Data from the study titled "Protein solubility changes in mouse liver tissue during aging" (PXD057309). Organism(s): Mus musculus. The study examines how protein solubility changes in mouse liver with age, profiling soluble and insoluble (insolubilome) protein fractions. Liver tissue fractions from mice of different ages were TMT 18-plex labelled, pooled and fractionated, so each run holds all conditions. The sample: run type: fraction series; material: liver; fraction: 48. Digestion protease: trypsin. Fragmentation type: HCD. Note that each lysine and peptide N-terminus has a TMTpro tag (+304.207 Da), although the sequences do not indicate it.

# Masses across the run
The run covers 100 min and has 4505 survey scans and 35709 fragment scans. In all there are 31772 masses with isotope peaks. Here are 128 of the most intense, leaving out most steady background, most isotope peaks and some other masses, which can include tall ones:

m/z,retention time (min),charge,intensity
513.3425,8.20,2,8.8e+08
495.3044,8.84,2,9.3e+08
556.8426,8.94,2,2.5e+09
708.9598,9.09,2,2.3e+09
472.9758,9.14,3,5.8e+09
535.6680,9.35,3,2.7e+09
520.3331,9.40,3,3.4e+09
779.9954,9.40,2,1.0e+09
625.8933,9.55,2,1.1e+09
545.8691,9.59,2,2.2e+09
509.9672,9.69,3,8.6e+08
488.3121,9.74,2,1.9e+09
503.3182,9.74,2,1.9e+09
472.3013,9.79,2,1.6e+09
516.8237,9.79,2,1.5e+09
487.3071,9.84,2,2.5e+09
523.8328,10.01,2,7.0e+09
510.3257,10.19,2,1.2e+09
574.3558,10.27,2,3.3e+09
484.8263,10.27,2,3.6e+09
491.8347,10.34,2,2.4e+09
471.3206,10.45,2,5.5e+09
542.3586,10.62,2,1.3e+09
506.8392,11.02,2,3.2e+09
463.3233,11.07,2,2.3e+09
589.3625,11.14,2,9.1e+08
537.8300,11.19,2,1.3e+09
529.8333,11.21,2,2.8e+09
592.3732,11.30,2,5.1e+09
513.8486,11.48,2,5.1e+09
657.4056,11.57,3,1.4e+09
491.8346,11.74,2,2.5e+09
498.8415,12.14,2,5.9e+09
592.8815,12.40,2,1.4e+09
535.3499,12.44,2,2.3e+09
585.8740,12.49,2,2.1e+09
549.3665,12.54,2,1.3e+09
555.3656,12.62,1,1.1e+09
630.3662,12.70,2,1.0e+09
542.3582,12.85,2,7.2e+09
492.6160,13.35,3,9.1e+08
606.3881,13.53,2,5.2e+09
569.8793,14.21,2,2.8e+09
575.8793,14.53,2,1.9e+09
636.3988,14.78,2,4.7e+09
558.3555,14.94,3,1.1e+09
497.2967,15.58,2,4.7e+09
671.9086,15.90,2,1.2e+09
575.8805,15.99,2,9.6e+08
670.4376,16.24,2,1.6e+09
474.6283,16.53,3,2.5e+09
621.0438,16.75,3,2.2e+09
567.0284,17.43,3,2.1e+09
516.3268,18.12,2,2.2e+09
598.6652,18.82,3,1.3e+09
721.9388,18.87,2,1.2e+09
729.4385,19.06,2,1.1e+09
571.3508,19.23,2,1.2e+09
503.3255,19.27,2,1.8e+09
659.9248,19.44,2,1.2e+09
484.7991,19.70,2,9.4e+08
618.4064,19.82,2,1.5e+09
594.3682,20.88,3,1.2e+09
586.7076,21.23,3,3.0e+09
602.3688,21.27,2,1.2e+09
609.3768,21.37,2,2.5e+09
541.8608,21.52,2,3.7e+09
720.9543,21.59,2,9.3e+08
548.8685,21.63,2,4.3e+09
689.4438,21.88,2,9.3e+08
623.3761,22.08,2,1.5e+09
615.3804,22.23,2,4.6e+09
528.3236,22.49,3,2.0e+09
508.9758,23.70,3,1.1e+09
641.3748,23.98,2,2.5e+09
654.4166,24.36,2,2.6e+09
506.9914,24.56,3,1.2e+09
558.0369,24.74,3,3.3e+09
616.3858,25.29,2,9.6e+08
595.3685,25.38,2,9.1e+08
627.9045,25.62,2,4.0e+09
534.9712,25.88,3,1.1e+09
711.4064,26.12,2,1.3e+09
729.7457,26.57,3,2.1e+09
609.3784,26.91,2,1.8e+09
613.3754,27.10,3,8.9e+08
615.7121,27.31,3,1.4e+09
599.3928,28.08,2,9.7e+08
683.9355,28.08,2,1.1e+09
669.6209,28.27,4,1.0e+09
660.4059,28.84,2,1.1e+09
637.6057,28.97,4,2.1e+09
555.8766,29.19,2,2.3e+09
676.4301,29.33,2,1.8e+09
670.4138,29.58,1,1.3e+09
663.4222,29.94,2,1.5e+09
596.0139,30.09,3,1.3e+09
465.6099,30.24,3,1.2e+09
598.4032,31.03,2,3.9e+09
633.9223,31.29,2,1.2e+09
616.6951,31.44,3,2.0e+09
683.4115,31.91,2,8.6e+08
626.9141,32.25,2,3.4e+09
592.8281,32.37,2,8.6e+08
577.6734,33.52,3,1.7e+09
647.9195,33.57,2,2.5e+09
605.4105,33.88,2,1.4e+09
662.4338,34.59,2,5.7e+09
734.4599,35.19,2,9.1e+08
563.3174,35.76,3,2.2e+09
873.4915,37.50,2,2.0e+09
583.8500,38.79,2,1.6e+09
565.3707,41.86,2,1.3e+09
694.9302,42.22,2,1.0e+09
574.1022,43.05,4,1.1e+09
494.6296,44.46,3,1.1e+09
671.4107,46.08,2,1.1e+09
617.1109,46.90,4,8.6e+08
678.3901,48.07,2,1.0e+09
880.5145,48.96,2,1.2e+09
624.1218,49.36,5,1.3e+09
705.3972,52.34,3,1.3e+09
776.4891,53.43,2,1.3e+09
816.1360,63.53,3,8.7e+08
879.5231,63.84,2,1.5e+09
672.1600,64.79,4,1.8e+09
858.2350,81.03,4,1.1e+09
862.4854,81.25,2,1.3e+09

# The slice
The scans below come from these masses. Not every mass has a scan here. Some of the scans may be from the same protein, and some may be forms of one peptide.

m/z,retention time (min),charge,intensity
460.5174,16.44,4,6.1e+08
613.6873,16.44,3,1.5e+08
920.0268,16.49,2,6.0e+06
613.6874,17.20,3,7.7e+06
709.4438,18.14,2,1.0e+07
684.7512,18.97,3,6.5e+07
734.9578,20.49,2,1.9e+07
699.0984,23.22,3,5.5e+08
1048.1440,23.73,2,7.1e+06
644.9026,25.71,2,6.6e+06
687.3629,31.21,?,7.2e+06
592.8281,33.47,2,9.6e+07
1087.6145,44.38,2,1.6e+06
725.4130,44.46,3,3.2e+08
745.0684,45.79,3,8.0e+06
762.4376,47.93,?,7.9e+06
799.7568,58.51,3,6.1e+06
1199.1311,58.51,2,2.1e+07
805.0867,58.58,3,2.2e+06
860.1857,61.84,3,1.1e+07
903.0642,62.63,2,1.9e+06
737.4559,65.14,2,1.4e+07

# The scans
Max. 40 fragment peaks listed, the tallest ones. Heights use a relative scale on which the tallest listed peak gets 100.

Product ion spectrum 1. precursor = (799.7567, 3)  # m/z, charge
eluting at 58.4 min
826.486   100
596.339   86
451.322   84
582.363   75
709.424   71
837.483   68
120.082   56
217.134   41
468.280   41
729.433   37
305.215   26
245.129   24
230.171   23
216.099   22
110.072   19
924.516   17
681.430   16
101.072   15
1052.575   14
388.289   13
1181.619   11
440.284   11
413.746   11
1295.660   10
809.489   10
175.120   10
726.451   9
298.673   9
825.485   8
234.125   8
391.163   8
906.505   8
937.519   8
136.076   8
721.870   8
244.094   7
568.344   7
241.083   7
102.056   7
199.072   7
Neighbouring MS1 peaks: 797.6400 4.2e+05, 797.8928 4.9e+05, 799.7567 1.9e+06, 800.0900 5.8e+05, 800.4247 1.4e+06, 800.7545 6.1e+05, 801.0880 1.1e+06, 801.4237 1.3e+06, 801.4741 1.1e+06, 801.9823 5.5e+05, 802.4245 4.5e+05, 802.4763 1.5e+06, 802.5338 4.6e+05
Ranked matches:
1) YQLQSQENFEPFMK (near certain)
Assignments: 101.072 is immonium Q, 102.056 is immonium E, 120.082 is immonium F, 136.076 is immonium Y, 216.099 is int QS, 217.134 is int PF-CO, 244.094 is int EN, 245.129 is int PF, 305.215 is whole tag, 391.163 is int ENF, 413.746 is y4 2+, 440.284 is a1, 451.322 is y1, 468.280 is b1, 568.344 is a2, 582.363 is y2, 596.339 is b2, 681.430 is a3, 709.424 is b3, 729.433 is y3, 809.489 is a4, 826.486 is y4, 837.483 is b4, 906.505 is b5-H2O, 924.516 is b5, 937.519 is y5-H2O, 1052.575 is b6, 1181.619 is b7, 1295.660 is b8

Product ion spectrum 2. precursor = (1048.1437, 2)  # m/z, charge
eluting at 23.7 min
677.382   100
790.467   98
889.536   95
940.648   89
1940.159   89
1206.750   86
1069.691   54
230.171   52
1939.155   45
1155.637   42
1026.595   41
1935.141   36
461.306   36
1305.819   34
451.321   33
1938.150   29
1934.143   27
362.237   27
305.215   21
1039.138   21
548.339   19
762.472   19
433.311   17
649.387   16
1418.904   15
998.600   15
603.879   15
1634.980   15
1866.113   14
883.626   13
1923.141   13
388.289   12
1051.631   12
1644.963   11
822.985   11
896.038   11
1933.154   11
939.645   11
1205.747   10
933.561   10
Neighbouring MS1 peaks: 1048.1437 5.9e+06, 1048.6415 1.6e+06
Ranked matches:
1) GVSEIVHEGKK (near certain)
Assignments: 305.215 is whole tag, 362.237 is b1, 433.311 is a2, 451.321 is y1, 461.306 is b2, 548.339 is b3, 603.879 is y5 2+, 649.387 is a4, 677.382 is b4, 762.472 is a5, 790.467 is b5, 822.985 is b10 2+, 883.626 is y2, 889.536 is b6, 940.648 is y3, 998.600 is a7, 1026.595 is b7, 1039.138 is precursor-H2O 2+, 1069.691 is y4, 1155.637 is b8, 1206.750 is y5, 1305.819 is y6, 1418.904 is y7, 1634.980 is y9, 1644.963 is b10

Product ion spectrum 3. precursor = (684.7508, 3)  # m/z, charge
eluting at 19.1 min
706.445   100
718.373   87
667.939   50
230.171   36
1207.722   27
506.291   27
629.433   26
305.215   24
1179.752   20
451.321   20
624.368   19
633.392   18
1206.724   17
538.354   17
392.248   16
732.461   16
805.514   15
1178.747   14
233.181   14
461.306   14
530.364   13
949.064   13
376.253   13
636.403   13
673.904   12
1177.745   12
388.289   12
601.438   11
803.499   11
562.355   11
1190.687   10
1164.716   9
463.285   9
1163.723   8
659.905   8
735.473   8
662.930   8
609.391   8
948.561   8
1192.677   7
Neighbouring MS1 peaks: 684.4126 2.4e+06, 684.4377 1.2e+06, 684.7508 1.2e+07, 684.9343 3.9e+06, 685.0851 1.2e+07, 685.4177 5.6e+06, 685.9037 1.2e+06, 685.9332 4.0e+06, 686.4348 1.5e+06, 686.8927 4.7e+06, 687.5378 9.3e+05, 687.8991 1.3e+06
Ranked matches:
1) SNPDPKVPASK (near certain)
Assignments: 305.215 is whole tag, 392.248 is b1, 451.321 is y1, 506.291 is b2, 530.364 is int PK, 538.354 is y2, 609.391 is y3, 624.368 is b6 2+, 629.433 is int PKV, 667.939 is y7 2+, 673.904 is b7 2+, 706.445 is y4, 718.373 is b4, 805.514 is y5

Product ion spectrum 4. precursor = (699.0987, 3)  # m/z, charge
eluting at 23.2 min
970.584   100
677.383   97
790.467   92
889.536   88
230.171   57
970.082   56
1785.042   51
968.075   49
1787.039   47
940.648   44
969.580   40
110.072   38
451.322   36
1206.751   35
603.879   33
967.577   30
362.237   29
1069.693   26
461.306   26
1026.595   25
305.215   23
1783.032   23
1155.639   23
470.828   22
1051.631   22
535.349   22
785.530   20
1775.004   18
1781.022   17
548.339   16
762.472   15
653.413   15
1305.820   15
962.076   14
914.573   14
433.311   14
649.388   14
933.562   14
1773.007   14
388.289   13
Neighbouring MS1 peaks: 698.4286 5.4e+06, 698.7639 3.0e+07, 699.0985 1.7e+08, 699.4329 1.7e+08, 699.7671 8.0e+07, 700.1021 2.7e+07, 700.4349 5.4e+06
The same neutral mass as scan 2, at another charge. Shared peaks include scan 2's b7, b8, y1, y3, y4, y5, y5 2+ and y6.
Ranked matches:
1) GVSEIVHEGKK (near certain)
Assignments: 110.072 is immonium H, 305.215 is whole tag, 362.237 is b1, 433.311 is a2, 451.322 is y1, 461.306 is b2, 470.828 is y3 2+, 535.349 is y4 2+, 548.339 is b3, 603.879 is y5 2+, 649.388 is a4, 653.413 is y6 2+, 677.383 is b4, 762.472 is a5, 790.467 is b5, 889.536 is b6, 940.648 is y3, 1026.595 is b7, 1069.693 is y4, 1155.639 is b8, 1206.751 is y5, 1305.820 is y6

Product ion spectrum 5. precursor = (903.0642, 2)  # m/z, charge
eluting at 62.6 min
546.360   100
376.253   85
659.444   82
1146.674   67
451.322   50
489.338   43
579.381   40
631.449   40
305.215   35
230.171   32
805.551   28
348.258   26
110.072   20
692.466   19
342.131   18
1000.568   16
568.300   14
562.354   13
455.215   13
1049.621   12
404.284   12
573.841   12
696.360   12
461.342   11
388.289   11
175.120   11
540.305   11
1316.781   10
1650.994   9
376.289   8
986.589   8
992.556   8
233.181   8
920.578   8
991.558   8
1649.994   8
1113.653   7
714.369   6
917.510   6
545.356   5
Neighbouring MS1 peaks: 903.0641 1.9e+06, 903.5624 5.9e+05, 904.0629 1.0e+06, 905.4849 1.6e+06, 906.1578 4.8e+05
Ranked matches:
1) AIGLPEDLIQK (near certain)
Assignments: 305.215 is whole tag, 342.131 is int PED, 348.258 is a1, 376.253 is b1, 451.322 is y1, 455.215 is int LPED, 461.342 is a2, 489.338 is b2, 546.360 is b3, 562.354 is y2-NH3, 568.300 is int PEDLI, 573.841 is y7 2+, 579.381 is y2, 631.449 is a4, 659.444 is b4, 692.466 is y3, 696.360 is int PEDLIQ, 805.551 is y4, 920.578 is y5, 1000.568 is b7, 1049.621 is y6, 1113.653 is b8, 1146.674 is y7, 1316.781 is y9

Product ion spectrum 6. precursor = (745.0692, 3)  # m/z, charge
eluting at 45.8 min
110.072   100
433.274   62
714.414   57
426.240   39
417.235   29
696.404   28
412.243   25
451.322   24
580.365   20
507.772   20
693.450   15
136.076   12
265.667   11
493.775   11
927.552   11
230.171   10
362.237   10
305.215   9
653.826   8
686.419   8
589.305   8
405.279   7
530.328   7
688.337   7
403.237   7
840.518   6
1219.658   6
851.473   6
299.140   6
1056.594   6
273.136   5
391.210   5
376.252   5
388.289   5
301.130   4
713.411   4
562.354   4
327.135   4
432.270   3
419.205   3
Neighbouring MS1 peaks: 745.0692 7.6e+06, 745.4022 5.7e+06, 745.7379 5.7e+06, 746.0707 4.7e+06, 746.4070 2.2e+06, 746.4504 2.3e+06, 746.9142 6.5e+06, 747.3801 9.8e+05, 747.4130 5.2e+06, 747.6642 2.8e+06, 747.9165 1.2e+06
Ranked matches:
1) GAPPSHYYESFLEK (near certain)
Assignments: 110.072 is immonium H, 136.076 is immonium Y, 273.136 is int HY-CO, 299.140 is int YY-CO, 301.130 is int HY, 305.215 is whole tag, 327.135 is int YY, 362.237 is b1, 405.279 is a2, 417.235 is b6-H2O 2+, 419.205 is int PPSH, 426.240 is b6 2+, 433.274 is b2, 451.322 is y1, 507.772 is b7 2+, 530.328 is b3, 562.354 is y2-H2O, 580.365 is y2, 589.305 is b8 2+, 653.826 is b9 2+, 686.419 is a5, 688.337 is b10-H2O 2+, 693.450 is y3, 696.404 is b5-H2O, 714.414 is b5, 840.518 is y4, 851.473 is b6, 927.552 is y5, 1056.594 is y6, 1219.658 is y7

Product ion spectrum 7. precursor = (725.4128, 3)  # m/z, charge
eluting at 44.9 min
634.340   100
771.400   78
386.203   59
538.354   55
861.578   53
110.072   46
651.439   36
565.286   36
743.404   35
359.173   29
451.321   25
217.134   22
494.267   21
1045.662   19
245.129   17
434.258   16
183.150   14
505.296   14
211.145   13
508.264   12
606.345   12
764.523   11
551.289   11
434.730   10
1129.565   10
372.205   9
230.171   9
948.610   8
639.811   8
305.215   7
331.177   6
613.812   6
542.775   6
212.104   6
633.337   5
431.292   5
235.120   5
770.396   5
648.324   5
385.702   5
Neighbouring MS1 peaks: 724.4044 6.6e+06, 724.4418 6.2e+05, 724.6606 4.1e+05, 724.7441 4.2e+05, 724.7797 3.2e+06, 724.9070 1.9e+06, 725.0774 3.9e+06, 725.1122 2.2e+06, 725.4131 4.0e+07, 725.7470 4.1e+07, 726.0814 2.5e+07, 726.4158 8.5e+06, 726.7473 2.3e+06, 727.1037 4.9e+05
Ranked matches:
1) EAEHPFNPSPLLSK (near certain)
Assignments: 110.072 is immonium H, 183.150 is int PL-CO, 211.145 is int PL, 212.104 is int NP, 217.134 is int PF-CO, 235.120 is int HP, 245.129 is int PF, 305.215 is whole tag, 359.173 is int PFN, 386.203 is b4 2+, 431.292 is y5 2+, 434.258 is b1, 434.730 is b5 2+, 451.321 is y1, 505.296 is b2, 508.264 is b6 2+, 538.354 is y2, 565.286 is b7 2+, 606.345 is a3, 613.812 is b8 2+, 634.340 is b3, 648.324 is b9-H2O 2+, 651.439 is y3, 743.404 is a4, 764.523 is y4, 771.400 is b4, 861.578 is y5, 948.610 is y6, 1045.662 is y7, 1129.565 is b7

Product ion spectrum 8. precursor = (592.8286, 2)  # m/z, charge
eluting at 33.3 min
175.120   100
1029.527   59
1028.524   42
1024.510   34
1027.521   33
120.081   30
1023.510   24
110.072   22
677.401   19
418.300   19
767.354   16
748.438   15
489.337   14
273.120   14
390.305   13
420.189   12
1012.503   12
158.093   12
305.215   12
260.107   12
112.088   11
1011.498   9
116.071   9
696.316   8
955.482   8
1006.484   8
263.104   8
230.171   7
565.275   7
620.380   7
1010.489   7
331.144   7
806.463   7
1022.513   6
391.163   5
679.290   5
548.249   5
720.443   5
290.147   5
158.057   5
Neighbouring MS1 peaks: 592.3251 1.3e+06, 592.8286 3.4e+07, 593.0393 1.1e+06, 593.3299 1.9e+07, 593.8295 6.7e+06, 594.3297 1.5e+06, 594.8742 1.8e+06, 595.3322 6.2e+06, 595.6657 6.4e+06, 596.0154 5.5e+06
Ranked matches:
1) IAMGAFDR (near certain)
Assignments: 112.088 is immonium R-NH3, 120.081 is immonium F, 158.093 is y1-NH3, 175.120 is y1, 260.107 is int AMG, 263.104 is int FD, 273.120 is y2-NH3, 290.147 is y2, 305.215 is whole tag, 331.144 is int AMGA, 390.305 is a1, 391.163 is int GAFD, 418.300 is b1, 420.189 is y3-NH3, 489.337 is b2, 548.249 is y5-NH3, 565.275 is y5, 620.380 is b3, 677.401 is b4, 679.290 is y6-NH3, 696.316 is y6, 720.443 is a5, 748.438 is b5, 767.354 is y7

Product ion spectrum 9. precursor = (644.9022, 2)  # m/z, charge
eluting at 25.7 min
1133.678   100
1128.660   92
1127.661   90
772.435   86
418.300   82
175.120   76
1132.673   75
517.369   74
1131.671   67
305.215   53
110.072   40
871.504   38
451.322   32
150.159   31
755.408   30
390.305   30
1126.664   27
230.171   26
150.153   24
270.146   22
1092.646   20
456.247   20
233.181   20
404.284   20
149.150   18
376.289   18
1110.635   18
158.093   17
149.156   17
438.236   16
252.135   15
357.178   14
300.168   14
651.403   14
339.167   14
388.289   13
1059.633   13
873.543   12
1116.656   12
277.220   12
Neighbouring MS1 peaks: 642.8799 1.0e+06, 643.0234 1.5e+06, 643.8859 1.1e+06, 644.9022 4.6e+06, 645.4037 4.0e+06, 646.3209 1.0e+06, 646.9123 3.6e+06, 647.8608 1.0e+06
Ranked matches:
1) LVPATSVAAR (very likely)
Assignments: 158.093 is y1-NH3, 175.120 is y1, 252.135 is int PAT-H2O, 270.146 is int PAT, 300.168 is y3-NH3, 305.215 is whole tag, 357.178 is int PATS, 390.305 is a1, 418.300 is b1, 456.247 is int PATSV, 517.369 is b2, 755.408 is y8-NH3, 772.435 is y8, 871.504 is y9, 873.543 is b6

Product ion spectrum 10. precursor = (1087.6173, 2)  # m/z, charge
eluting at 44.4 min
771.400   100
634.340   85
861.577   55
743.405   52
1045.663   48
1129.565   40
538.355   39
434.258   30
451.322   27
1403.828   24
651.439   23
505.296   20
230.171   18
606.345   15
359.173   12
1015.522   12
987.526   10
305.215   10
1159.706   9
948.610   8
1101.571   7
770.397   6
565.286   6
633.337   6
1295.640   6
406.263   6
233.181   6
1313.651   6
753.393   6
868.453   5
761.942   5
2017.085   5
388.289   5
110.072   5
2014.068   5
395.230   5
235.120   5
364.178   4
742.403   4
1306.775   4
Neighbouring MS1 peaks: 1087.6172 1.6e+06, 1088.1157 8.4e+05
The same neutral mass as scan 7, in a different charge state and at about the same time. Recurring here: scan 7's b7, b7 2+, y1, y2, y3, y5, y6 and y7.
Ranked matches:
1) EAEHPFNPSPLLSK (near certain)
Assignments: 110.072 is immonium H, 235.120 is int HP, 305.215 is whole tag, 359.173 is int PFN, 395.230 is int PSPL, 406.263 is a1, 434.258 is b1, 451.322 is y1, 505.296 is b2, 538.355 is y2, 565.286 is b7 2+, 606.345 is a3, 634.340 is b3, 651.439 is y3, 743.405 is a4, 753.393 is b4-H2O, 761.942 is y11-H2O 2+, 771.400 is b4, 861.577 is y5, 868.453 is b5, 948.610 is y6, 987.526 is a6, 1015.522 is b6, 1045.663 is y7, 1101.571 is a7, 1129.565 is b7, 1159.706 is y8, 1295.640 is b9-H2O, 1306.775 is y9, 1313.651 is b9, 1403.828 is y10

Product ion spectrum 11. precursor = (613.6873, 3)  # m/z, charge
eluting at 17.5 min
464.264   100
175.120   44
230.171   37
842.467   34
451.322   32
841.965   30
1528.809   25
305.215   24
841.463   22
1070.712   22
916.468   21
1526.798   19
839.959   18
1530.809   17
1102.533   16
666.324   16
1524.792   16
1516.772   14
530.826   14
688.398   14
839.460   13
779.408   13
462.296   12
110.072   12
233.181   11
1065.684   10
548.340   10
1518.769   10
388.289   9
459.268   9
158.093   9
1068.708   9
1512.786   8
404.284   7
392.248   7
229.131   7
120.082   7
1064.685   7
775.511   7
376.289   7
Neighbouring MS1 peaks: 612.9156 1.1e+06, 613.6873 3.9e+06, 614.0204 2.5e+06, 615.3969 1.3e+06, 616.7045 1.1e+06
Ranked matches:
1) KGEHLSDAFAR (near certain)
Assignments: 110.072 is immonium H, 120.082 is immonium F, 158.093 is y1-NH3, 175.120 is y1, 229.131 is y2-NH3, 305.215 is whole tag, 462.296 is b3 2+, 464.264 is y4, 530.826 is b4 2+, 666.324 is y6, 688.398 is b7 2+, 779.408 is y7, 916.468 is y8, 1102.533 is y10

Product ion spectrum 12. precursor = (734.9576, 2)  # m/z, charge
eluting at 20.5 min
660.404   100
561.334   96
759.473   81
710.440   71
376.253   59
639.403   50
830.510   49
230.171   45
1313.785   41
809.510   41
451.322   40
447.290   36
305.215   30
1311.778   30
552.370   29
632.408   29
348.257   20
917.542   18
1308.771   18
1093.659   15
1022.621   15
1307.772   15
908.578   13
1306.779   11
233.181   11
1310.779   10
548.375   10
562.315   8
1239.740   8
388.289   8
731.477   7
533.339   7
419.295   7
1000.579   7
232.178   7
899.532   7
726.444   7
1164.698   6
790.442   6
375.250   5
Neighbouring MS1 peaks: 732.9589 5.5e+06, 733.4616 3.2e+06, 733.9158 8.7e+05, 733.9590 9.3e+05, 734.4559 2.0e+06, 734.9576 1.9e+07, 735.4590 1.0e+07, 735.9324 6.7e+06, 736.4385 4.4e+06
Ranked matches:
1) AANVVASTK (near certain)
Assignments: 305.215 is whole tag, 348.257 is a1, 376.253 is b1, 419.295 is a2, 447.290 is b2, 451.322 is y1, 533.339 is a3, 552.370 is y2, 561.334 is b3, 632.408 is a4, 639.403 is y3, 660.404 is b4, 710.440 is y4, 726.444 is precursor-NH3 2+, 731.477 is a5, 759.473 is b5, 809.510 is y5, 830.510 is b6, 899.532 is b7-H2O, 908.578 is y6, 917.542 is b7, 1000.579 is b8-H2O, 1022.621 is y7, 1093.659 is y8

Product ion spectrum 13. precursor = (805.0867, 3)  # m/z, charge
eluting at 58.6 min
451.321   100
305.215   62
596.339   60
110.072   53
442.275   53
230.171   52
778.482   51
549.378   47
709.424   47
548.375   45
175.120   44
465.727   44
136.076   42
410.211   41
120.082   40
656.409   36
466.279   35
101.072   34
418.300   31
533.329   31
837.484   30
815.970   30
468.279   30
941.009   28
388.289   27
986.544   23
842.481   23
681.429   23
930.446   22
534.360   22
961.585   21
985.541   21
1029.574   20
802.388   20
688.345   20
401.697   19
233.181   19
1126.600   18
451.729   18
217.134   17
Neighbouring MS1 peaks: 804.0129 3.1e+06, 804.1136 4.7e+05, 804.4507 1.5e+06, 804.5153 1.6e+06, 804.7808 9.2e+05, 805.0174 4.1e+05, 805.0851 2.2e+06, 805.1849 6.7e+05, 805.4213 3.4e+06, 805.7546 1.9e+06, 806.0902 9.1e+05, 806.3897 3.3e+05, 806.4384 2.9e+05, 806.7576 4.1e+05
Against scan 1, the neutral mass is about 15.99 Da heavier. The peaks in common include that scan's b1, b2, b3, b4 and y1. Shifted by that mass: scan 1's y4 to 842.481.
Ranked matches:
1) YQLQSQENFEPFM[+15.9949]K (very likely)
Assignments: 101.072 is immonium Q, 120.082 is immonium F, 136.076 is immonium Y, 305.215 is whole tag, 451.321 is y1, 468.279 is b1, 534.360 is y2-CH4SO, 596.339 is b2, 681.429 is a3, 709.424 is b3, 778.482 is y4-CH4SO, 837.484 is b4, 842.481 is y4

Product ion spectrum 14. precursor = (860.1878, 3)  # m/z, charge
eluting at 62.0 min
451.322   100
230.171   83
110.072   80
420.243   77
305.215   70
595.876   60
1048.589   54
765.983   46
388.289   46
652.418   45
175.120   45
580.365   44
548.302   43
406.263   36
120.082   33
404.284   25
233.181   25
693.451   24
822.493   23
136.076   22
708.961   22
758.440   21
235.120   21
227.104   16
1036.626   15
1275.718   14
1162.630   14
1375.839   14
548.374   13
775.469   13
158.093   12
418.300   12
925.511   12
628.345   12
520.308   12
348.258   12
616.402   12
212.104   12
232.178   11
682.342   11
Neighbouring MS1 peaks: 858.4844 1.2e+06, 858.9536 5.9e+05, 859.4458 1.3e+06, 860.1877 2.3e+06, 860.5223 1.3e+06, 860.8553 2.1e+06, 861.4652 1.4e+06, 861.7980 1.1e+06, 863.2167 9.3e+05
Ranked matches:
1) DQPLKILNPEEIEK (near certain)
Assignments: 212.104 is int NP, 227.104 is int PE, 305.215 is whole tag, 420.243 is b1, 451.322 is y1, 520.308 is a2, 548.302 is b2, 580.365 is y2, 595.876 is b5 2+, 652.418 is b6 2+, 693.451 is y3, 708.961 is b7 2+, 758.440 is b4, 765.983 is b8 2+, 822.493 is y4, 1048.589 is y6, 1162.630 is y7, 1275.718 is y8

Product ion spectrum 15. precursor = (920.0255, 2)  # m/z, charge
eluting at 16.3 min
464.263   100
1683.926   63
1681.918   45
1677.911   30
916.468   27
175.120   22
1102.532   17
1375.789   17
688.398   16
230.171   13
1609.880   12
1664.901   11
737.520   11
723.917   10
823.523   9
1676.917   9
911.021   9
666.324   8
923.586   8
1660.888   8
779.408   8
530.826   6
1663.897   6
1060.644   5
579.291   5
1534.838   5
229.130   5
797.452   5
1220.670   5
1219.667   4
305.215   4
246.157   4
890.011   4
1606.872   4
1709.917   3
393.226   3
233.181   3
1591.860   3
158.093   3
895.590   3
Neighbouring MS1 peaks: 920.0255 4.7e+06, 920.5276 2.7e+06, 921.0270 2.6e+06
Same neutral mass as scan 11, at another charge. The peaks in common include scan 11's b7 2+, y1, y4, y6, y7, y8 and y10.
Ranked matches:
1) KGEHLSDAFAR (near certain)
Assignments: 158.093 is y1-NH3, 175.120 is y1, 229.130 is y2-NH3, 246.157 is y2, 305.215 is whole tag, 393.226 is y3, 464.263 is y4, 579.291 is y5, 666.324 is y6, 688.398 is b7 2+, 723.917 is b8 2+, 737.520 is b1, 779.408 is y7, 797.452 is b9 2+, 895.590 is a3, 911.021 is precursor-H2O 2+, 916.468 is y8, 923.586 is b3, 1060.644 is b4, 1102.532 is y10, 1375.789 is b7

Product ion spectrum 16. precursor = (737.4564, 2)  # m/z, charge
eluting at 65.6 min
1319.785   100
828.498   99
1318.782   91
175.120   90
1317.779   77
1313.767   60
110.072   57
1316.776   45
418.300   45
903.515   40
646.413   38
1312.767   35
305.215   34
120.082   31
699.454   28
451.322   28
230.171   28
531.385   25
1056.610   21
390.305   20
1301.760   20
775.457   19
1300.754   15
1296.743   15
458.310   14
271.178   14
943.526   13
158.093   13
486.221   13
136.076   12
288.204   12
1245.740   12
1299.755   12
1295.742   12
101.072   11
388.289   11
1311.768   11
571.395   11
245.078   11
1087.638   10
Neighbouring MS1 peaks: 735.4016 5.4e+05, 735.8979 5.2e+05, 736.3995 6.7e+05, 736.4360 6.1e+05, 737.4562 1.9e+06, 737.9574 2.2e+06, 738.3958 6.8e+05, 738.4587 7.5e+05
Ranked matches:
1) LLDEQLAVLR (near certain)
Assignments: 101.072 is immonium Q, 158.093 is y1-NH3, 175.120 is y1, 245.078 is int DE, 271.178 is y2-NH3, 288.204 is y2, 305.215 is whole tag, 390.305 is a1, 418.300 is b1, 458.310 is y4, 486.221 is int LDEQ, 531.385 is b2, 571.395 is y5, 646.413 is b3, 699.454 is y6, 775.457 is b4, 828.498 is y7, 903.515 is b5, 943.526 is y8, 1056.610 is y9, 1087.638 is b7

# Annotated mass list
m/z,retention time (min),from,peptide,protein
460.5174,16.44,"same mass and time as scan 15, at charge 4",KGEHLSDAFAR,Gstt1
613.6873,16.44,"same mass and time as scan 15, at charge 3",KGEHLSDAFAR,Gstt1
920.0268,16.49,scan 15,KGEHLSDAFAR,Gstt1
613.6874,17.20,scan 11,KGEHLSDAFAR,Gstt1
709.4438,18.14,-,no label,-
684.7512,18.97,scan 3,SNPDPKVPASK,Acadm
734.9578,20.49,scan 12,AANVVASTK,Hip1r
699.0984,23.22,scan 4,GVSEIVHEGKK,Fabp1
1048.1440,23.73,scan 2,GVSEIVHEGKK,Fabp1
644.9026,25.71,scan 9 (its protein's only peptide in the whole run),LVPATSVAAR,Fam98c (rests on one peptide)
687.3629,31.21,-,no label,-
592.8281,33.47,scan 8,IAMGAFDR,Acadm
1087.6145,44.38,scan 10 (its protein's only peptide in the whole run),EAEHPFNPSPLLSK,Cyp2d26 (rests on one peptide)
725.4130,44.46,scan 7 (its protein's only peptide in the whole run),EAEHPFNPSPLLSK,Cyp2d26 (rests on one peptide)
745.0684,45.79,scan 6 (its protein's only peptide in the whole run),GAPPSHYYESFLEK,Stap2 (rests on one peptide)
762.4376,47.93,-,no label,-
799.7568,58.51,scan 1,YQLQSQENFEPFMK,Fabp1
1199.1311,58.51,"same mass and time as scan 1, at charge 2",YQLQSQENFEPFMK,Fabp1
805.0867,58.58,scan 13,YQLQSQENFEPFM[+15.9949]K,Fabp1
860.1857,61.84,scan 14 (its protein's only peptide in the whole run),DQPLKILNPEEIEK,Psma7 (rests on one peptide)
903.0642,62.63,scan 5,AIGLPEDLIQK,Fabp1
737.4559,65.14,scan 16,LLDEQLAVLR,Hip1r

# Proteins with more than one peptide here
- Scans 1, 2, 4, 5 and 13: 3 peptides of Fatty acid-binding protein, liver (Fabp1, P12710). These scans cover residues 7-31 and 37-47 of its 127 residues.
- Scans 3 and 8: 2 peptides of Medium-chain specific acyl-CoA dehydrogenase, mitochondrial (Acadm, P45952). These scans cover residues 207-217 and 272-279 of its 421 residues.
- Scans 12 and 16: 2 peptides of Huntingtin-interacting protein 1-related protein (Hip1r, Q9JKY5). These scans cover residues 616-625 and 946-954 of its 1068 residues.